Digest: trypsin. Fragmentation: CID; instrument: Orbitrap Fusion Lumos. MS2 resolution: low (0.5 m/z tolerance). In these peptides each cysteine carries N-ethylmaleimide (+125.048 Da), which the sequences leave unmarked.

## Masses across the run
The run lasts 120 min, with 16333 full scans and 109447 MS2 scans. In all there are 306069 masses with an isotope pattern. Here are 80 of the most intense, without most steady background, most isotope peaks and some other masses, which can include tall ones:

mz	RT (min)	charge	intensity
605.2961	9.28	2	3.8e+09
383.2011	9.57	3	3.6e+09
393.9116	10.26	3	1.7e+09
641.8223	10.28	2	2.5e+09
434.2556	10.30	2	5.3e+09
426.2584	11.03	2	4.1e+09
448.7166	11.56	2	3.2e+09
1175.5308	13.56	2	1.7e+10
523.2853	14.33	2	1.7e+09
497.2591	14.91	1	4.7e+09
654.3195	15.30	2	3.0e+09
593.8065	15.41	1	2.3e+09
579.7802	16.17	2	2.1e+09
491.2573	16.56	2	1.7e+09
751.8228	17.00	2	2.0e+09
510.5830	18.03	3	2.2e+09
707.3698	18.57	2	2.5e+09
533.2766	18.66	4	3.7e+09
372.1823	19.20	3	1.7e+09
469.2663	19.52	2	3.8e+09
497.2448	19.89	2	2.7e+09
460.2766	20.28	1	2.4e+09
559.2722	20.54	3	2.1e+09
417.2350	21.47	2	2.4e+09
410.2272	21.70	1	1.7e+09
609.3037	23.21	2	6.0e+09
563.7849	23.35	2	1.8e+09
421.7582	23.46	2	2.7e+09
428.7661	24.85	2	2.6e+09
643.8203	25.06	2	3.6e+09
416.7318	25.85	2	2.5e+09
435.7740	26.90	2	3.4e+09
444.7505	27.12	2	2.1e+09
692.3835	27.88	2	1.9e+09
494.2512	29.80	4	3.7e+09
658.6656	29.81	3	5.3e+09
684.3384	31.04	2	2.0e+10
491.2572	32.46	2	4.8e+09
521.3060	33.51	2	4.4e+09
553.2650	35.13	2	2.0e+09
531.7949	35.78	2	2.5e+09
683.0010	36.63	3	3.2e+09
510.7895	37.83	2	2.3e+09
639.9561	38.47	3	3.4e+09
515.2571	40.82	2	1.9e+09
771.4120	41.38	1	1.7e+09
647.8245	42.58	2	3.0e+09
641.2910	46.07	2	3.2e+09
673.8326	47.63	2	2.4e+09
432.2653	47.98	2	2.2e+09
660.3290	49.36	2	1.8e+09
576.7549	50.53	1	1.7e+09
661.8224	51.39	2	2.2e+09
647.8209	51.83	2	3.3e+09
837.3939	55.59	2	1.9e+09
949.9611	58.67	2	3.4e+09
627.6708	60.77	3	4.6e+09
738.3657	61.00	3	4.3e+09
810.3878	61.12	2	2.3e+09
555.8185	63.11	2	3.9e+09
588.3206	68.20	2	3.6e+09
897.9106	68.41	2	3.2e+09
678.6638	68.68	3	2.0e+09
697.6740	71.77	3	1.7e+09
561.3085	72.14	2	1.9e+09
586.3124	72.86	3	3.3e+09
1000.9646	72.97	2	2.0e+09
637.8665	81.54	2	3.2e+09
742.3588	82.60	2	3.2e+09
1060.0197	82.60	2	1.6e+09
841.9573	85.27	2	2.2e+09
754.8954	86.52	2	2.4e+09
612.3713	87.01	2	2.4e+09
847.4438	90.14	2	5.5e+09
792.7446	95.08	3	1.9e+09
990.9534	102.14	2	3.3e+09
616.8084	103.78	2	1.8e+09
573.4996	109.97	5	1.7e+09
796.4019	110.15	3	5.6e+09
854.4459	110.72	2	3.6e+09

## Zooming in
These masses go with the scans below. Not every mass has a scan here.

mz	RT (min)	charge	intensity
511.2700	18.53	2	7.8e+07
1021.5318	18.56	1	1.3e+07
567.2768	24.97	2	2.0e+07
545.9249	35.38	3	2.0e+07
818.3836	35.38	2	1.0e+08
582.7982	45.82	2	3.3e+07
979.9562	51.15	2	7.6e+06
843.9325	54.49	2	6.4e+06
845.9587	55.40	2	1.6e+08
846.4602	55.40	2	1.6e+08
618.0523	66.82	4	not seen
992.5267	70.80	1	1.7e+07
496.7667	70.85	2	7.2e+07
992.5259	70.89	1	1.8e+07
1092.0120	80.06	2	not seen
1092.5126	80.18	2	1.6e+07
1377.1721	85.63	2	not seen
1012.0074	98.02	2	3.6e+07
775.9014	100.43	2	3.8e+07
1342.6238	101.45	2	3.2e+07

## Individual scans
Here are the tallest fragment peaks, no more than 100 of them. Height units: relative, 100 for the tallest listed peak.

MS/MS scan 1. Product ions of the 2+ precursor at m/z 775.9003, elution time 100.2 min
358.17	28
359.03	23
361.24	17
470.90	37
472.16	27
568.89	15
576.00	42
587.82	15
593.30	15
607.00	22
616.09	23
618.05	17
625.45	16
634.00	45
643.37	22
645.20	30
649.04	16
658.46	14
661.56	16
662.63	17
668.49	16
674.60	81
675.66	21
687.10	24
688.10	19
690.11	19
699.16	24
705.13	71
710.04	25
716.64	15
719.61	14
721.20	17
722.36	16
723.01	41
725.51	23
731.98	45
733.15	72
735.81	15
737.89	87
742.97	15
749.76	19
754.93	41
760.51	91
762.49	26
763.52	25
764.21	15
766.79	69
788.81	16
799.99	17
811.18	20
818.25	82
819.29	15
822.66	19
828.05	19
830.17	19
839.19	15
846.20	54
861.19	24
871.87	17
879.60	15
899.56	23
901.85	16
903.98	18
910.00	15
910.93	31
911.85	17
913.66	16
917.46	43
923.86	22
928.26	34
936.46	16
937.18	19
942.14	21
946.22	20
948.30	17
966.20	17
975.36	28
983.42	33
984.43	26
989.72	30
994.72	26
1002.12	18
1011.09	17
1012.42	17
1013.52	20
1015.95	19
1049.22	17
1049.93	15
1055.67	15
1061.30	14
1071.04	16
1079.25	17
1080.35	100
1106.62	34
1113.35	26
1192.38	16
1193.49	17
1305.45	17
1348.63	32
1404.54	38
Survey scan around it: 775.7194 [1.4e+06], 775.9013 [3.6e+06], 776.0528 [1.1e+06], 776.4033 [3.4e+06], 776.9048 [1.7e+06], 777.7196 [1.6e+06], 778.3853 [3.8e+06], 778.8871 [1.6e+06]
Peaks accounted for:
576.00: y(5)
705.13: y(6) +E
818.25: y(7) +L
917.46: y(8) +V
1080.35: y(9) +Y
1193.49: y(10) +L
470.90: b(4)
634.00: b(5) +Y
733.15: b(6) +V
846.20: b(7) +L
975.36: b(8) +E
1305.45: b(11) +NTD
1404.54: b(12) +V
616.09: b(5)-H2O
766.79: parent-H2O(2+)
819.29: y(7) 13C
Rank 1: DELLYVLENTDVK (0.99)

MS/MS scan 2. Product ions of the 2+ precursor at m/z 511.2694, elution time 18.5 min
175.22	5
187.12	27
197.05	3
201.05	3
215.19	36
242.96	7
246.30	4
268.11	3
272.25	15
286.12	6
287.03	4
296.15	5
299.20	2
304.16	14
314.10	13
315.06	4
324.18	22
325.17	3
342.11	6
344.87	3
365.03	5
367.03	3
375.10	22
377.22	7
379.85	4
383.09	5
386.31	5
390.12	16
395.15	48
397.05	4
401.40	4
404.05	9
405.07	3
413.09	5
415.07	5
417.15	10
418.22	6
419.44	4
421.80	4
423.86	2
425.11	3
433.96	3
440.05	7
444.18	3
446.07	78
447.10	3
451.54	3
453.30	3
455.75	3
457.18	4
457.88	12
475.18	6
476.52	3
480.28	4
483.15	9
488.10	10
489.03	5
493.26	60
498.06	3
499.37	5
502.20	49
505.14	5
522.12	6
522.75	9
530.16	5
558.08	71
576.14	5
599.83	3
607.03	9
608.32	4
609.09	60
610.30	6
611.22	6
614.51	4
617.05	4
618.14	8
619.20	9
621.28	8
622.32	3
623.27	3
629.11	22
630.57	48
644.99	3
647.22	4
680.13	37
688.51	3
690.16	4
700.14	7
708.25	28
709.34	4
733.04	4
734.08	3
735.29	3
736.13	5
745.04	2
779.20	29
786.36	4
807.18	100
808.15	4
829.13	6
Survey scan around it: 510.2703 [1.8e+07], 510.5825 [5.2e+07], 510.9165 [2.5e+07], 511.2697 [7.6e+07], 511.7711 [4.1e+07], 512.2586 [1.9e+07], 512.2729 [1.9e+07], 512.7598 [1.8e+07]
Peaks accounted for:
304.16: y(2) +ER
375.10: y(3) +A
446.07: y(4) +A
609.09: y(5) +Y
680.13: y(6) +A
779.20: y(7) +V
390.12: y(7)(2+)
242.96: b(2) +EI
342.11: b(3) +V
413.09: b(4) +A
576.14: b(5) +Y
647.22: b(6) +A
324.18: b(3)-H2O
395.15: b(4)-H2O
558.08: b(5)-H2O
629.11: b(6)-H2O
215.19: a(2)
314.10: a(3)
619.20: a(6)
502.20: parent-H2O(2+)
447.10: y(4) 13C
Rank 1: EIVAYAAER (0.98)

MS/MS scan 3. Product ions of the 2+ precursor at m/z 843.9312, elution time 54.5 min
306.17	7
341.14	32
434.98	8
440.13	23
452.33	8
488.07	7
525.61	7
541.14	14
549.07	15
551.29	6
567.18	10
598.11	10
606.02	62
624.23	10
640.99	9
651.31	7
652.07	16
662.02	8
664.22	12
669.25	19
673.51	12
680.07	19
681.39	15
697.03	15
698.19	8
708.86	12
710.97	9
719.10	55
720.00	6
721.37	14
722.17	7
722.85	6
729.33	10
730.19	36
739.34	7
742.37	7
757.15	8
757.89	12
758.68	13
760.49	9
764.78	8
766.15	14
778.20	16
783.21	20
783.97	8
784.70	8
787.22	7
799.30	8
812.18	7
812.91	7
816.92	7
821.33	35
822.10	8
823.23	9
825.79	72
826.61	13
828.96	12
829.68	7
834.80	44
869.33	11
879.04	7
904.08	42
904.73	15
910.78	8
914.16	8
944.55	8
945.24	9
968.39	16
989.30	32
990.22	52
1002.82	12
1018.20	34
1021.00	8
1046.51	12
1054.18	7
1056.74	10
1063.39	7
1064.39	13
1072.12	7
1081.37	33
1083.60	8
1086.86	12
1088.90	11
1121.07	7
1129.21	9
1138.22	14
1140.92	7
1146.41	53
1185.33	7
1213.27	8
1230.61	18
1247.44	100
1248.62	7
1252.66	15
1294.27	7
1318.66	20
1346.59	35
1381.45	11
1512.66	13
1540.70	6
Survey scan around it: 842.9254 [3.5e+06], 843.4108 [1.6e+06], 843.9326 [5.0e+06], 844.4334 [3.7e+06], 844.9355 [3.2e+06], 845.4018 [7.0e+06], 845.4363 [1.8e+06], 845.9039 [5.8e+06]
Peaks accounted for:
306.17: y(2) +MR
434.98: y(3) +E
549.07: y(4) +N
606.02: y(5) +G
719.10: y(6) +L
904.08: y(8) +GQ
1018.20: y(9) +N
1146.41: y(11) +GA
1247.44: y(12) +T
624.23: y(12)(2+)
1346.59: y(13) +V
730.19: y(14)(2+) +L
341.14: b(3) +NIL
440.13: b(4) +V
541.14: b(5) +T
598.11: b(6) +G
669.25: b(7) +A
783.21: b(8) +N
968.39: b(10) +GQ
1081.37: b(11) +L
1252.66: b(13) +GN
1381.45: b(14) +E
1512.66: b(15) +M
651.31: b(7)-H2O
823.23: b(9)-NH3
1063.39: b(11)-H2O
1064.39: b(11)-NH3
834.80: parent-H2O(2+)
720.00: y(6) 13C
1248.62: y(12) 13C
Rank 1: NILVTGANGQLGNEMR (0.99)

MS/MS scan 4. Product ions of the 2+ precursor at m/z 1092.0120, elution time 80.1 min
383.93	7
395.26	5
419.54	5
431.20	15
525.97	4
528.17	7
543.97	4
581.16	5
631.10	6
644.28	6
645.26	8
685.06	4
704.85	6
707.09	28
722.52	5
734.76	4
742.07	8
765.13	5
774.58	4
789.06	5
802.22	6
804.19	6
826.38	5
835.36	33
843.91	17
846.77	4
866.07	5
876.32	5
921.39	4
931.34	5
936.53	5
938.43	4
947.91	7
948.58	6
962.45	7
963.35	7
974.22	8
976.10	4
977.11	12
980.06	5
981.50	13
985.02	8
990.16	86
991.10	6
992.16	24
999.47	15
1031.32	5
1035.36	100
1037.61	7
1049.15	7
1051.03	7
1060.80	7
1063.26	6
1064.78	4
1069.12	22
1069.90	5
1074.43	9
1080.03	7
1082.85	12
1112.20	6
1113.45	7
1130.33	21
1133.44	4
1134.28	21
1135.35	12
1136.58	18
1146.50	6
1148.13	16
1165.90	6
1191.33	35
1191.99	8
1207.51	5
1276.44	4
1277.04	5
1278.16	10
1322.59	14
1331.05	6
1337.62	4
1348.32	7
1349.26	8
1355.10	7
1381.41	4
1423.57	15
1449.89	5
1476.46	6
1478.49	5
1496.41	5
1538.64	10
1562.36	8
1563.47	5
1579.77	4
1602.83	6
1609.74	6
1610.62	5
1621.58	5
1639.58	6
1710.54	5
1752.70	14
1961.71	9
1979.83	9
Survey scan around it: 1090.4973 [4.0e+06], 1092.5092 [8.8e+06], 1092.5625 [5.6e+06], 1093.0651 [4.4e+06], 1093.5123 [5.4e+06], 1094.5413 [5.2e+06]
Peaks accounted for:
431.20: y(3) +QQR
543.97: y(4) +I
707.09: y(5) +Y
835.36: y(6) +Q
1035.36: y(8) +SL
1134.28: y(9) +V
1191.33: y(10) +G
1322.59: y(11) +M
1423.57: y(12) +T
1538.64: y(13) +D
1609.74: y(14) +A
999.47: y(17)(2+) +QEM
645.26: b(6)
992.16: b(9) +DTM
1049.15: b(10) +G
1148.13: b(11) +V
1348.32: b(13) +SL
1476.46: b(14) +Q
1639.58: b(15) +Y
1752.70: b(16) +I
931.34: y(7)-NH3
1979.83: y(17)-H2O
990.16: y(17)-H2O(2+)
742.07: b(7)-H2O
843.91: b(8)-NH3
974.22: b(9)-H2O
1031.32: b(10)-H2O
1130.33: b(11)-H2O
1621.58: b(15)-H2O
1082.85: parent-H2O(2+)
1135.35: y(9) 13C
1610.62: y(14) 13C
Rank 1: GQQEMADTMGVSLQYIQQR (0.99)

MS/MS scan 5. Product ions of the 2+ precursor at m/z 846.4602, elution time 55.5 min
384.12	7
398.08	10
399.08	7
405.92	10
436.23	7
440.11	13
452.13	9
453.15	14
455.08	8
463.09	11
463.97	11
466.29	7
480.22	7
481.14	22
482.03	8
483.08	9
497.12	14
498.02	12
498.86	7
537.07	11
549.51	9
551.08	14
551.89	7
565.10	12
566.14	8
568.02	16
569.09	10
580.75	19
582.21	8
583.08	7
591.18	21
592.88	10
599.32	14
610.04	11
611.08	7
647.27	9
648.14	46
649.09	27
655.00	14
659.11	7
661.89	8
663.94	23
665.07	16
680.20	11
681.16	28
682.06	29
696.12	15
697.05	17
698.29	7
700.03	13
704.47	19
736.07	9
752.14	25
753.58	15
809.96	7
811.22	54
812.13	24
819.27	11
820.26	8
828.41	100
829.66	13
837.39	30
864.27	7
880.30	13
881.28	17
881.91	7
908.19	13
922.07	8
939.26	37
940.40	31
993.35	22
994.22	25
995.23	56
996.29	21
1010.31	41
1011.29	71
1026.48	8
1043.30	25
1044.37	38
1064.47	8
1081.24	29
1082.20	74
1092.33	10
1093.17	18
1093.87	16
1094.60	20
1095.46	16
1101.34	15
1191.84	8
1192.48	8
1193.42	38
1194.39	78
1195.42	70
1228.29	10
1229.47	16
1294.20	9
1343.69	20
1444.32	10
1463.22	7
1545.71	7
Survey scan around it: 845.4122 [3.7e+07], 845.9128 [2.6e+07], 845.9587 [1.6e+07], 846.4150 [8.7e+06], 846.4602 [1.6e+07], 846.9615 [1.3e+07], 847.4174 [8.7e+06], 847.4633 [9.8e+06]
Peaks accounted for:
463.09: y(4)
591.18: y(5) +Q
648.14: y(6) +G
811.22: y(7) +Y
939.26: y(8) +Q
1010.31: y(9) +A
1081.24: y(10) +A
1194.39: y(11) +I
647.27: y(12)(2+) +V
398.08: b(4)
497.12: b(5) +V
681.16: b(7) +IA
880.30: b(9) +AQ
1043.30: b(10) +Y
480.22: b(5)-NH3
1026.48: b(10)-NH3
582.21: a(6)
812.13: y(7) 13C
1195.42: y(11) 13C
Rank 1: VAINVIAAQYGQNTTK as its M+1 isotope (0.60); else VAIN[+0.9840]VIAAQYGQNTTK (0.35)
Either deamidation, or the instrument picked a heavier isotope.

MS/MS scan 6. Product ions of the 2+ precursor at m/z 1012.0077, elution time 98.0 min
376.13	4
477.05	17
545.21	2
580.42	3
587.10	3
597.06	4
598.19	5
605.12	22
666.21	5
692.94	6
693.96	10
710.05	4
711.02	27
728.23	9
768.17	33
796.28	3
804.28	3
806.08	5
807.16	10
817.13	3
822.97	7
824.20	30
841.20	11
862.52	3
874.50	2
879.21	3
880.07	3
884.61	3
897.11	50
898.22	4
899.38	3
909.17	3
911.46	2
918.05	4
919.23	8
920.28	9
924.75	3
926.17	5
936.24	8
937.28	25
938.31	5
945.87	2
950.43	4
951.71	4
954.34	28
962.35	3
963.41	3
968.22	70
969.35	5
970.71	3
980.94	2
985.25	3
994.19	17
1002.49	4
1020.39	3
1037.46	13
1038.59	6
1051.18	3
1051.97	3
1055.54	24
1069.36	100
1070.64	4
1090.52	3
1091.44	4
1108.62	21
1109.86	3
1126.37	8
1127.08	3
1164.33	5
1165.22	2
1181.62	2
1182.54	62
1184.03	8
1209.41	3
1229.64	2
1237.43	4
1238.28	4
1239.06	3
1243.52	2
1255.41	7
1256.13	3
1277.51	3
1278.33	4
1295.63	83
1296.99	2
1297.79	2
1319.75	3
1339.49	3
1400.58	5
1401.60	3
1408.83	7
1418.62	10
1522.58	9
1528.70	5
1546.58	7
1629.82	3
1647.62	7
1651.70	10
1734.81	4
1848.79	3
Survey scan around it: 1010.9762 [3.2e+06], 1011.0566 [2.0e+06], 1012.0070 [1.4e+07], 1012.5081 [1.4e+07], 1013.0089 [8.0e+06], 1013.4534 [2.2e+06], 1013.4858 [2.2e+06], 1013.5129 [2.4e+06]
Peaks accounted for:
376.13: y(3) +SNR
477.05: y(4) +T
605.12: y(5) +Q
768.17: y(6) +Y
897.11: y(7) +E
968.22: y(8) +A
1069.36: y(9) +T
1182.54: y(10) +L
1295.63: y(11) +L
1522.58: y(13) +NI
1651.70: y(14) +E
728.23: b(7)
841.20: b(8) +L
954.34: b(9) +L
1055.54: b(10) +T
1126.37: b(11) +A
1255.41: b(12) +E
1418.62: b(13) +Y
1546.58: b(14) +Q
1647.62: b(15) +T
1734.81: b(16) +S
1848.79: b(17) +N
879.21: y(7)-H2O
1164.33: y(10)-H2O
1277.51: y(11)-H2O
597.06: b(6)-H2O
598.19: b(6)-NH3
711.02: b(7)-NH3
824.20: b(8)-NH3
937.28: b(9)-NH3
1037.46: b(10)-H2O
1237.43: b(12)-H2O
1400.58: b(13)-H2O
898.22: y(7) 13C
938.31: b(9)-NH3 13C
969.35: y(8) 13C
1038.59: b(10)-H2O 13C
1165.22: y(10)-H2O 13C
1238.28: b(12)-H2O 13C
Rank 1: GNSIENILLTAEYQTSNR (0.99)

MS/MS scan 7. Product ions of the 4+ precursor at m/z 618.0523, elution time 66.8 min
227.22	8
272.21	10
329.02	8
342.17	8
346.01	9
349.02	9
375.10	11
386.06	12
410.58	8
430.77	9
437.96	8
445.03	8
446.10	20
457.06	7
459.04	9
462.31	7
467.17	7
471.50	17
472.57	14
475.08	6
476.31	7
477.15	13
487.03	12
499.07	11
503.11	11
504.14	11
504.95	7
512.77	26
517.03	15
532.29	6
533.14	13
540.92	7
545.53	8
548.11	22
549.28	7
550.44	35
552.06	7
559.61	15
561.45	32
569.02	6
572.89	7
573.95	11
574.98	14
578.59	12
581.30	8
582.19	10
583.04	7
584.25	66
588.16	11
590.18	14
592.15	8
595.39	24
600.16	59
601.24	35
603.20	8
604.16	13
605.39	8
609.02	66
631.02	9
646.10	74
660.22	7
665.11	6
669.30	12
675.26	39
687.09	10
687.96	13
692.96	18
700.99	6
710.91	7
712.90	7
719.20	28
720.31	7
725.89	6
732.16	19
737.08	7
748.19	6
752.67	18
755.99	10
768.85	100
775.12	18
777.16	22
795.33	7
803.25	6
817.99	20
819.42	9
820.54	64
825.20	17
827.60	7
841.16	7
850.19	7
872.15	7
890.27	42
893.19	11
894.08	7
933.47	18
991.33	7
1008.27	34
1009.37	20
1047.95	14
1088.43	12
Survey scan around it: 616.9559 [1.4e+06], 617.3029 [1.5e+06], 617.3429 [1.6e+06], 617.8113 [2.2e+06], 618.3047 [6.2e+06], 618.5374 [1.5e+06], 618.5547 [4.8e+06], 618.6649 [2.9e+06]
Peaks accounted for:
375.10: y(3) +VEK
446.10: y(4) +A
533.14: y(5) +S
604.16: y(6) +A
820.54: y(8) +TD
410.58: y(8)(2+)
590.18: y(11)(2+) +MDI
825.20: b(15)(2+)
550.44: b(15)(3+)
584.25: b(16)(3+) +T
675.26: b(19)(3+) +DAS
1047.95: b(20)(2+) +A
803.25: y(8)-NH3
581.30: b(11)(2+) or y(11)-H2O(2+)
768.85: y(14)(2+) or b(14)(2+)
Rank 1: RGHTPIGVDVEEMDITDASAVEK (0.99)

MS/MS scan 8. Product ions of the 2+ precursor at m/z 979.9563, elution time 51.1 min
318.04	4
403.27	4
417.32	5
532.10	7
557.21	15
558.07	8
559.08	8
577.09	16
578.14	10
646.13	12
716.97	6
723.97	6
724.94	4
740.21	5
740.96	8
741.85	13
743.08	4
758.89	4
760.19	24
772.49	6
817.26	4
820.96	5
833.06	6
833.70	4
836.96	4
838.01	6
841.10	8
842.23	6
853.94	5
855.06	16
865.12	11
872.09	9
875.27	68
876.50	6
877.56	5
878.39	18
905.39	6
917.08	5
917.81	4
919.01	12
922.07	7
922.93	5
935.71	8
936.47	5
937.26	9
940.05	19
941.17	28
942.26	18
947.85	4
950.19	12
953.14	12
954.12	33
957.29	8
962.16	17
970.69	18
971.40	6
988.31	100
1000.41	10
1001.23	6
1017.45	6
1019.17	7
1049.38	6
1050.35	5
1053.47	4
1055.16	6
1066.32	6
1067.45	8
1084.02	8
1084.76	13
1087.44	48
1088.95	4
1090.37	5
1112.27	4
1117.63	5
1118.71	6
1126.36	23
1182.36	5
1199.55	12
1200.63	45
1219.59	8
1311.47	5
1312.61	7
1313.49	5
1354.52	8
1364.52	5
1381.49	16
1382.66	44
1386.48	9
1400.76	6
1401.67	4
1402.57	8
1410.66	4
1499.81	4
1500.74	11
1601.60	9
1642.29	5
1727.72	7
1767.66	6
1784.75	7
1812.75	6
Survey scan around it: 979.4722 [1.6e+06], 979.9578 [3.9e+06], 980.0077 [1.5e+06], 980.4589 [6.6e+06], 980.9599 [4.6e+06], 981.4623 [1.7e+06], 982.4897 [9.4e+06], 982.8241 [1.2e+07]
Peaks accounted for:
417.32: y(3) +LER
532.10: y(4) +D
646.13: y(5) +N
760.19: y(6) +N
875.27: y(7) +D
988.31: y(8) +L
1087.44: y(9) +V
1200.63: y(10) +L
1386.48: y(12) +GE
1500.74: y(13) +N
1601.60: y(14) +T
872.09: b(8)
1199.55: b(11) +VLD
1784.75: b(16)
1311.47: y(11)-H2O
1312.61: y(11)-NH3
953.14: b(9)-H2O
1066.32: b(10)-H2O
1067.45: b(10)-NH3
1410.66: b(13)-NH3
1767.66: b(16)-NH3
970.69: parent-H2O(2+)
Rank 1: NDQTNGELVLDNNDLER (0.99)

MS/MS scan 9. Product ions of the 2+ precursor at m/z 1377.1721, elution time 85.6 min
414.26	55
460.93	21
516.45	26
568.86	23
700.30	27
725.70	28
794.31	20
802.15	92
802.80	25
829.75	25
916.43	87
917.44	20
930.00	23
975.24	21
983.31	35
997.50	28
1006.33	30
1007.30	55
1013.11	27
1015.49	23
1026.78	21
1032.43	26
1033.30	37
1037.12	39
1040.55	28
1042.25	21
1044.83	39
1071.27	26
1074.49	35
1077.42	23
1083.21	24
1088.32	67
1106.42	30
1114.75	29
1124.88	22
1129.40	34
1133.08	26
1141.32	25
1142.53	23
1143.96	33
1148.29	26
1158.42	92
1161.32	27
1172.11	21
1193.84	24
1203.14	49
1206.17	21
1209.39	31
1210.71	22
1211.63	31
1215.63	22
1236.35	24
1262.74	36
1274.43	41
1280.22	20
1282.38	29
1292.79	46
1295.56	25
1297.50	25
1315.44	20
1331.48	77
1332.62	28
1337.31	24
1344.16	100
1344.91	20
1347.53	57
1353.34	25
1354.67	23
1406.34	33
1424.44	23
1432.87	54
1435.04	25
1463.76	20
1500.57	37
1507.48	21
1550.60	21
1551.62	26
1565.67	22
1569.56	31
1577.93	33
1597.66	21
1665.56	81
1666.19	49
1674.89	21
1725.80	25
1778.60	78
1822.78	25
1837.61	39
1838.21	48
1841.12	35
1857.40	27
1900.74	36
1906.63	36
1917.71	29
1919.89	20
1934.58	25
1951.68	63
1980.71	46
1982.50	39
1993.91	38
Peaks accounted for:
414.26: y(4)
802.15: y(7) +PYQ
916.43: y(8) +N
1158.42: y(10) +NQ
1550.60: y(13) +QTY
1665.56: y(14) +D
1778.60: y(15) +I
1906.63: y(16) +Q
700.30: b(6)
975.24: b(8) +FQ
1088.32: b(9) +I
1331.48: b(11) +DQ
1837.61: b(15)
1951.68: b(16) +N
1141.32: y(10)-NH3
1071.27: b(9)-NH3
1934.58: b(16)-NH3
917.44: y(8) 13C
1332.62: b(11) 13C
Rank 1: ALQQQMFQIDQTYNQNPYQPGIK (0.99)

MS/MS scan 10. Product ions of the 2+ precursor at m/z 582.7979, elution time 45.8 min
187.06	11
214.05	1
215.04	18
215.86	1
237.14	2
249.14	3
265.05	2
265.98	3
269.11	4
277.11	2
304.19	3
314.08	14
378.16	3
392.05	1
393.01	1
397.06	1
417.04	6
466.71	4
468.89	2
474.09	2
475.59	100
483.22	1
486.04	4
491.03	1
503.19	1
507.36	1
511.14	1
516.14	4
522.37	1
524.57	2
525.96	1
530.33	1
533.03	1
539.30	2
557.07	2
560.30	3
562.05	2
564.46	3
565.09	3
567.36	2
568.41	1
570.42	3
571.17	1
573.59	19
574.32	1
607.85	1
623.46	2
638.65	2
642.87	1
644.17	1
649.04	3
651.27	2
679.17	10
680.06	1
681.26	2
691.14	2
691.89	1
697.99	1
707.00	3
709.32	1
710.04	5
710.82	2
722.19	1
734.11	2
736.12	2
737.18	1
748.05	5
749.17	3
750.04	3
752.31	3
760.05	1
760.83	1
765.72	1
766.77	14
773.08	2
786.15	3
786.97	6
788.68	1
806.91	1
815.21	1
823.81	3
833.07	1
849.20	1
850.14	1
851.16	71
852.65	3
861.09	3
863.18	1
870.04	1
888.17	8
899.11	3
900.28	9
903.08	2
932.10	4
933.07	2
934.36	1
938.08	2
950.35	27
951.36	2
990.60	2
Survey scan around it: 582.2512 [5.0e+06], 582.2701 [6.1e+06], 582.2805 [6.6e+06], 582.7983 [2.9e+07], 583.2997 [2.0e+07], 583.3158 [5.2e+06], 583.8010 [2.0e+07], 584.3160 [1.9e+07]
Peaks accounted for:
304.19: y(2) +ER
417.04: y(3) +L
516.14: y(4) +V
679.17: y(5) +Y
736.12: y(6) +G
851.16: y(7) +N[+0.9840]
950.35: y(8) +V
475.59: y(8)(2+)
215.04: b(2) +DV
314.08: b(3) +V
486.04: b(5) +N[+0.9840]G
649.04: b(6) +Y
748.05: b(7) +V
187.06: a(2)
573.59: parent-H2O(2+)
680.06: y(5) 13C
737.18: y(6) 13C
749.17: b(7) 13C
951.36: y(8) 13C
Rank 1: DVVN[+0.9840]GYVLER (0.95)

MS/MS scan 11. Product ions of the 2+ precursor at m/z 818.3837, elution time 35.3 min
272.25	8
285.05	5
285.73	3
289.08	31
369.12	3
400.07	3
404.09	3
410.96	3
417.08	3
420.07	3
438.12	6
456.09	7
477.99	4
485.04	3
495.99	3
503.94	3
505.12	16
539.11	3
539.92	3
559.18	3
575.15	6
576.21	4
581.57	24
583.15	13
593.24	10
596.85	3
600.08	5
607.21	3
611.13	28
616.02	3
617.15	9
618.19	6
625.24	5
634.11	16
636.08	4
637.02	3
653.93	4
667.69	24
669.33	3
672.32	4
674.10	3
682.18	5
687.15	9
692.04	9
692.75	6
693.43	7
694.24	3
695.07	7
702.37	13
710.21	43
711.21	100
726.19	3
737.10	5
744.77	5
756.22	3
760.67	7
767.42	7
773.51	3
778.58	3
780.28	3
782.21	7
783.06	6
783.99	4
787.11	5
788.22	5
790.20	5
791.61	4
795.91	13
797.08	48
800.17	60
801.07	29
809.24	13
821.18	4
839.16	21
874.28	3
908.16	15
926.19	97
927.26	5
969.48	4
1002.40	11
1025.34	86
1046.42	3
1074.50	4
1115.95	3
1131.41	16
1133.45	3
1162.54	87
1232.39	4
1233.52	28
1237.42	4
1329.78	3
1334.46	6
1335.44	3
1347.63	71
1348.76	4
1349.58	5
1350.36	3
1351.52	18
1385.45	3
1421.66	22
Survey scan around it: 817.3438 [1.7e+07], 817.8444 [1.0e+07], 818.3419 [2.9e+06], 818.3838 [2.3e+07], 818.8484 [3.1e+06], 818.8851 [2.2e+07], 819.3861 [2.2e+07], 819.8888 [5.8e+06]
Peaks accounted for:
289.08: y(2) +NR
404.09: y(3) +D
505.12: y(4) +T
634.11: y(5) +E
797.08: y(6) +Y
926.19: y(7) +E
1025.34: y(8) +V
1162.54: y(9) +H
581.57: y(9)(2+)
1233.52: y(10) +A
1334.46: y(11) +T
667.69: y(11)(2+)
1421.66: y(12) +S
711.21: y(12)(2+)
611.13: b(6)
710.21: b(7) +V
839.16: b(8) +E
1002.40: b(9) +Y
1131.41: b(10) +E
1232.39: b(11) +T
1347.63: b(12) +D
780.28: y(6)-NH3
908.16: y(7)-H2O
702.37: y(12)-H2O(2+)
456.09: b(5)-H2O
593.24: b(6)-H2O
583.15: a(6)
617.15: y(5)-NH3 or y(10)(2+)
809.24: parent-H2O(2+)
927.26: y(7) 13C
1335.44: y(11) 13C
1348.76: b(12) 13C
Rank 1: TISTAHVEYETDNR (0.99)

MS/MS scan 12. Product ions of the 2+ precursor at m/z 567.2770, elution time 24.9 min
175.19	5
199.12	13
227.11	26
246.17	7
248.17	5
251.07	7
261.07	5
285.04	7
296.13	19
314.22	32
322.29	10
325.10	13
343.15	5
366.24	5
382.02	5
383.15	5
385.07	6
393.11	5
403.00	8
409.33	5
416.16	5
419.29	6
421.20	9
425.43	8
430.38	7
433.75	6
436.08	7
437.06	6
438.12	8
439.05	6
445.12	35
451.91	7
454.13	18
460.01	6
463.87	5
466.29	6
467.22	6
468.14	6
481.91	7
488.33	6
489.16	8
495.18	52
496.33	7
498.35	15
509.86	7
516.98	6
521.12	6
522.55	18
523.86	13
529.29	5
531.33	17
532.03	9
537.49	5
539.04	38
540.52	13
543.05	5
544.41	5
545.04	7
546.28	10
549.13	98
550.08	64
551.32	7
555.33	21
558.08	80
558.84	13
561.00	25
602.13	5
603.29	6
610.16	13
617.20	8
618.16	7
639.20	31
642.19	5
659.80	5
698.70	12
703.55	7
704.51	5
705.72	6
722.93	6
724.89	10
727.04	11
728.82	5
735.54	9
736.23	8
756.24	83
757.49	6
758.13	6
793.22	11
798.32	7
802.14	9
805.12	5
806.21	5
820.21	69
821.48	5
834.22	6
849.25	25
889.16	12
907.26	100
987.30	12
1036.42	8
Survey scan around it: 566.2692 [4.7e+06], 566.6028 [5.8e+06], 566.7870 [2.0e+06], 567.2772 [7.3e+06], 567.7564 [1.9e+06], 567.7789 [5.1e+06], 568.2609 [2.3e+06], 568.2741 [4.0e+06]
Peaks accounted for:
261.07: y(2) +NK
495.18: y(4) +YA
610.16: y(5) +D
820.21: y(7) +PL
907.26: y(8) +S
454.13: y(8)(2+)
1036.42: y(9) +E
227.11: b(2) +PE
639.20: b(6)
802.14: b(7) +Y
987.30: b(9) +AN
296.13: b(3)-H2O
393.11: b(4)-H2O
199.12: a(2)
383.15: a(4)
314.22: b(3) or y(3)-H2O
558.08: parent-H2O(2+)
496.33: y(4) 13C
Rank 1: PESPLDYANK (0.99)

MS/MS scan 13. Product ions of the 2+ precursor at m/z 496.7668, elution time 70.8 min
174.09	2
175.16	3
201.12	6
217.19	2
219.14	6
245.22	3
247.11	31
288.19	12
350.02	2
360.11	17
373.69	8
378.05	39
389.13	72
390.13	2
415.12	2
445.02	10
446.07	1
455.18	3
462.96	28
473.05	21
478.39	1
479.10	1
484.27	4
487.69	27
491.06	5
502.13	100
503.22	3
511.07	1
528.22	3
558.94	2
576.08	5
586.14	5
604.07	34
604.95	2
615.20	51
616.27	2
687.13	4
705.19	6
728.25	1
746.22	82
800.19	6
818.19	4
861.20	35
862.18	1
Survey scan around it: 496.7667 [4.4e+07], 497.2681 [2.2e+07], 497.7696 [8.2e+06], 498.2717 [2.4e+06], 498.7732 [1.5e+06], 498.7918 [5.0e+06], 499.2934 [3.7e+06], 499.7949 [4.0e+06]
Peaks accounted for:
175.16: y(1) +R
288.19: y(2) +I
389.13: y(3) +T
502.13: y(4) +L
615.20: y(5) +L
746.22: y(6) +M
373.69: y(6)(2+)
861.20: y(7) +D
247.11: b(2) +MD
378.05: b(3) +M
491.06: b(4) +L
604.07: b(5) +L
705.19: b(6) +T
818.19: b(7) +I
484.27: y(4)-H2O
360.11: b(3)-H2O
473.05: b(4)-H2O
586.14: b(5)-H2O
687.13: b(6)-H2O
800.19: b(7)-H2O
462.96: a(4)
576.08: a(5)
487.69: parent-H2O(2+)
390.13: y(3) 13C
503.22: y(4) 13C
604.95: b(5) 13C
616.27: y(5) 13C
862.18: y(7) 13C
Rank 1: MDMLLTIR (0.99)

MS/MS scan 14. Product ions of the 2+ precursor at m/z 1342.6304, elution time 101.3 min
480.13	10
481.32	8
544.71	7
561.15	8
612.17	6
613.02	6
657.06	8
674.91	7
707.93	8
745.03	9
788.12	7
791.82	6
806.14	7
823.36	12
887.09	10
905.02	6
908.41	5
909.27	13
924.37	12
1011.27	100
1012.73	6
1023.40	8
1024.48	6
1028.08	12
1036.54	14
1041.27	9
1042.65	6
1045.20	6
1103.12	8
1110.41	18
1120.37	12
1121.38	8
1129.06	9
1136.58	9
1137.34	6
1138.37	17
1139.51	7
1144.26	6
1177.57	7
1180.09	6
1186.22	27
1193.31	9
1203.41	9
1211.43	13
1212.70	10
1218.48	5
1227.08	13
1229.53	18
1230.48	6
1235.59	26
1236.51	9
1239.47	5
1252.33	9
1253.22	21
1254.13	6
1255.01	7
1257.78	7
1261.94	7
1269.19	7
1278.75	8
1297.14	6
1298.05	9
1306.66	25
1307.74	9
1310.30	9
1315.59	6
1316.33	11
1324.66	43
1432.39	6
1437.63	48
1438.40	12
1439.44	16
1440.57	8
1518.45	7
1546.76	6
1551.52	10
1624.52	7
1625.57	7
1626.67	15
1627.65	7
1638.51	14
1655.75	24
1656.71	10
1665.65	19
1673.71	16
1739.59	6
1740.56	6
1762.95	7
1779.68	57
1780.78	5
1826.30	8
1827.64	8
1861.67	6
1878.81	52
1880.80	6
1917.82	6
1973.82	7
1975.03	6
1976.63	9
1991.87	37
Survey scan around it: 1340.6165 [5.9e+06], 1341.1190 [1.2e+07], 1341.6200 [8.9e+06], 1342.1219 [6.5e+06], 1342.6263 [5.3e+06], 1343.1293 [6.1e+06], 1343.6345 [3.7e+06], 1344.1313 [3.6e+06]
Peaks accounted for:
561.15: y(5)
823.36: y(7) +DF
924.37: y(8) +T
1011.27: y(9) +S
1110.41: y(10) +V
1211.43: y(11) +T
1437.63: y(13) +PE
1551.52: y(14) +N
1665.65: y(15) +N
1779.68: y(16) +N
1878.81: y(17) +V
1991.87: y(18) +I
1673.71: b(15)
1973.82: y(18)-H2O
1229.53: b(11)-H2O
1655.75: b(15)-H2O
1780.78: y(16) 13C
Rank 1: EGYETIIVNNNPETVSTDFDIADK (0.99)

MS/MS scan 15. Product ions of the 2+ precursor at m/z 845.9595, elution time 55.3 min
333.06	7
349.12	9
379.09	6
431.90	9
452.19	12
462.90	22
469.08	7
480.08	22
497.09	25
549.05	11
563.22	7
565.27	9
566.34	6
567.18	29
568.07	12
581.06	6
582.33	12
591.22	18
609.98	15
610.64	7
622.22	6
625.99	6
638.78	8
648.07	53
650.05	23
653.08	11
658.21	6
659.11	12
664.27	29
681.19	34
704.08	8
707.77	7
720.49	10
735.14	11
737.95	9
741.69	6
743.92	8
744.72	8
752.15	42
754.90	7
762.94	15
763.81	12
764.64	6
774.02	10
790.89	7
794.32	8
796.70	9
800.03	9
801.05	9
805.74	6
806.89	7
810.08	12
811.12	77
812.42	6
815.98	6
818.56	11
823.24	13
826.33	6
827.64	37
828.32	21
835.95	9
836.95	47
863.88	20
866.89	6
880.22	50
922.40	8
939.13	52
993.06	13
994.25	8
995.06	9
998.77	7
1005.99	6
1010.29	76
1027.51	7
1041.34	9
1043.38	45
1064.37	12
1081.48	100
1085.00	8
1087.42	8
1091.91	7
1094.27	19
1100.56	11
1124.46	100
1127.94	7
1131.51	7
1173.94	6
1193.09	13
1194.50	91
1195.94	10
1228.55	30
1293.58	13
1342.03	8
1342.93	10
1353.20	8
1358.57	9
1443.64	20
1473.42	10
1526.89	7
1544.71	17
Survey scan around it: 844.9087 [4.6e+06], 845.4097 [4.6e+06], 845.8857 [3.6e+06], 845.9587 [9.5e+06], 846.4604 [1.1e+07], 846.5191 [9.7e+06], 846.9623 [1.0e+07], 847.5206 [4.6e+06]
Peaks accounted for:
349.12: y(3) +TTK
462.90: y(4) +N
591.22: y(5) +Q
648.07: y(6) +G
811.12: y(7) +Y
939.13: y(8) +Q
1010.29: y(9) +A
1081.48: y(10) +A
1194.50: y(11) +I
1293.58: y(12) +V
704.08: y(13)(2+) +N
497.09: b(5)
609.98: b(6) +I
681.19: b(7) +A
752.15: b(8) +A
880.22: b(9) +Q
1043.38: b(10) +Y
1100.56: b(11) +G
1228.55: b(12) +Q
1443.64: b(14) +NT
1544.71: b(15) +T
1064.37: y(10)-NH3
480.08: b(5)-NH3
664.27: b(7)-NH3
469.08: a(5)
582.33: a(6)
836.95: parent-H2O(2+)
Rank 1: VAINVIAAQYGQNTTK (0.99)

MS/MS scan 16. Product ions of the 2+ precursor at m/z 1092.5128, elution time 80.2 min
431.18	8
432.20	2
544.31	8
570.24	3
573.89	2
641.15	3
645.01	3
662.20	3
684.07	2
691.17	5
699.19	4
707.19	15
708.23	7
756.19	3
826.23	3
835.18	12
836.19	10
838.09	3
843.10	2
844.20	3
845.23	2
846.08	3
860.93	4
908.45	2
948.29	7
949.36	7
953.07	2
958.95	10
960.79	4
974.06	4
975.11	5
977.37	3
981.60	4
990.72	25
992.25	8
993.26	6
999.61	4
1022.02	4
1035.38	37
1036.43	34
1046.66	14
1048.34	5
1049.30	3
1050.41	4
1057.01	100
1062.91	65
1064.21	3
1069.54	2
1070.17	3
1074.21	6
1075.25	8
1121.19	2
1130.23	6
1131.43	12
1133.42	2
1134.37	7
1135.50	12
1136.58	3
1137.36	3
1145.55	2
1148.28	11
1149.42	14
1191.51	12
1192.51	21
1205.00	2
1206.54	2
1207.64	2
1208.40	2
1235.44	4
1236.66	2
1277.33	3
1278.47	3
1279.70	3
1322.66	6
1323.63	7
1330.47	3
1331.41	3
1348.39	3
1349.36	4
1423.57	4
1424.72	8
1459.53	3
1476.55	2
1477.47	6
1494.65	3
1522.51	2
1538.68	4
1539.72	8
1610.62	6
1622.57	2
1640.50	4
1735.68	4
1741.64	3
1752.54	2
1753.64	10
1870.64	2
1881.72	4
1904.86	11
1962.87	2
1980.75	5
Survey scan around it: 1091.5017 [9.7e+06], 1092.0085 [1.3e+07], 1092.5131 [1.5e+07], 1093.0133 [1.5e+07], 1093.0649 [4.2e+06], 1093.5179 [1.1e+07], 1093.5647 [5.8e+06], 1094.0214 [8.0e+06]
Against scan 4, the neutral mass is about 1.00 Da heavier. The peaks in common include scan 4's b(9), b(11), b(13), y(3), y(4) and y(5).
Peaks accounted for:
431.18: y(3) +QQR
544.31: y(4) +I
707.19: y(5) +Y
949.36: y(7) +LQ[+0.9840]
1135.50: y(9) +VS
1192.51: y(10) +G
1323.63: y(11) +M
1424.72: y(12) +T
1539.72: y(13) +D
1610.62: y(14) +A
1741.64: y(15) +M
1870.64: y(16) +E
992.25: b(9)
1148.28: b(11) +GV
1235.44: b(12) +S
1348.39: b(13) +L
1477.47: b(14) +Q[+0.9840]
1640.50: b(15) +Y
1753.64: b(16) +I
1881.72: b(17) +Q
1980.75: y(17)-H2O
990.72: y(17)-H2O(2+)
843.10: b(8)-H2O
844.20: b(8)-NH3
1130.23: b(11)-H2O
1131.43: b(11)-NH3
1330.47: b(13)-H2O
1331.41: b(13)-NH3
1459.53: b(14)-H2O
1622.57: b(15)-H2O
1735.68: b(16)-H2O
432.20: y(3) 13C
708.23: y(5) 13C
993.26: b(9) 13C
1136.58: y(9) 13C
Rank 1: GQQEMADTMGVSLQ[+0.9840]YIQQR (0.85)

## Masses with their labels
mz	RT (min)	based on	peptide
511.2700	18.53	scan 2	EIVAYAAER
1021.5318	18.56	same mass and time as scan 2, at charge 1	EIVAYAAER
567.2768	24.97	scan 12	PESPLDYANK
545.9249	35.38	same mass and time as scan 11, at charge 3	TISTAHVEYETDNR
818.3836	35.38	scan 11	TISTAHVEYETDNR
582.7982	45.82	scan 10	DVVN[+0.9840]GYVLER
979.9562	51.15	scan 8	NDQTNGELVLDNNDLER
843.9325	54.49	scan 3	NILVTGANGQLGNEMR
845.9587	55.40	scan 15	VAINVIAAQYGQNTTK
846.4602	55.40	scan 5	VAINVIAAQYGQNTTK as its M+1 isotope (uncertain)
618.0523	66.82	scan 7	RGHTPIGVDVEEMDITDASAVEK
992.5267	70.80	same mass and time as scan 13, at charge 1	MDMLLTIR
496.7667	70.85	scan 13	MDMLLTIR
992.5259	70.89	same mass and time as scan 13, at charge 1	MDMLLTIR
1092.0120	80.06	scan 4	GQQEMADTMGVSLQYIQQR
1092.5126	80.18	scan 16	GQQEMADTMGVSLQ[+0.9840]YIQQR
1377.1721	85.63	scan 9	ALQQQMFQIDQTYNQNPYQPGIK
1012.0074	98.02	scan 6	GNSIENILLTAEYQTSNR
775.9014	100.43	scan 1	DELLYVLENTDVK
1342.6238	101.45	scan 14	EGYETIIVNNNPETVSTDFDIADK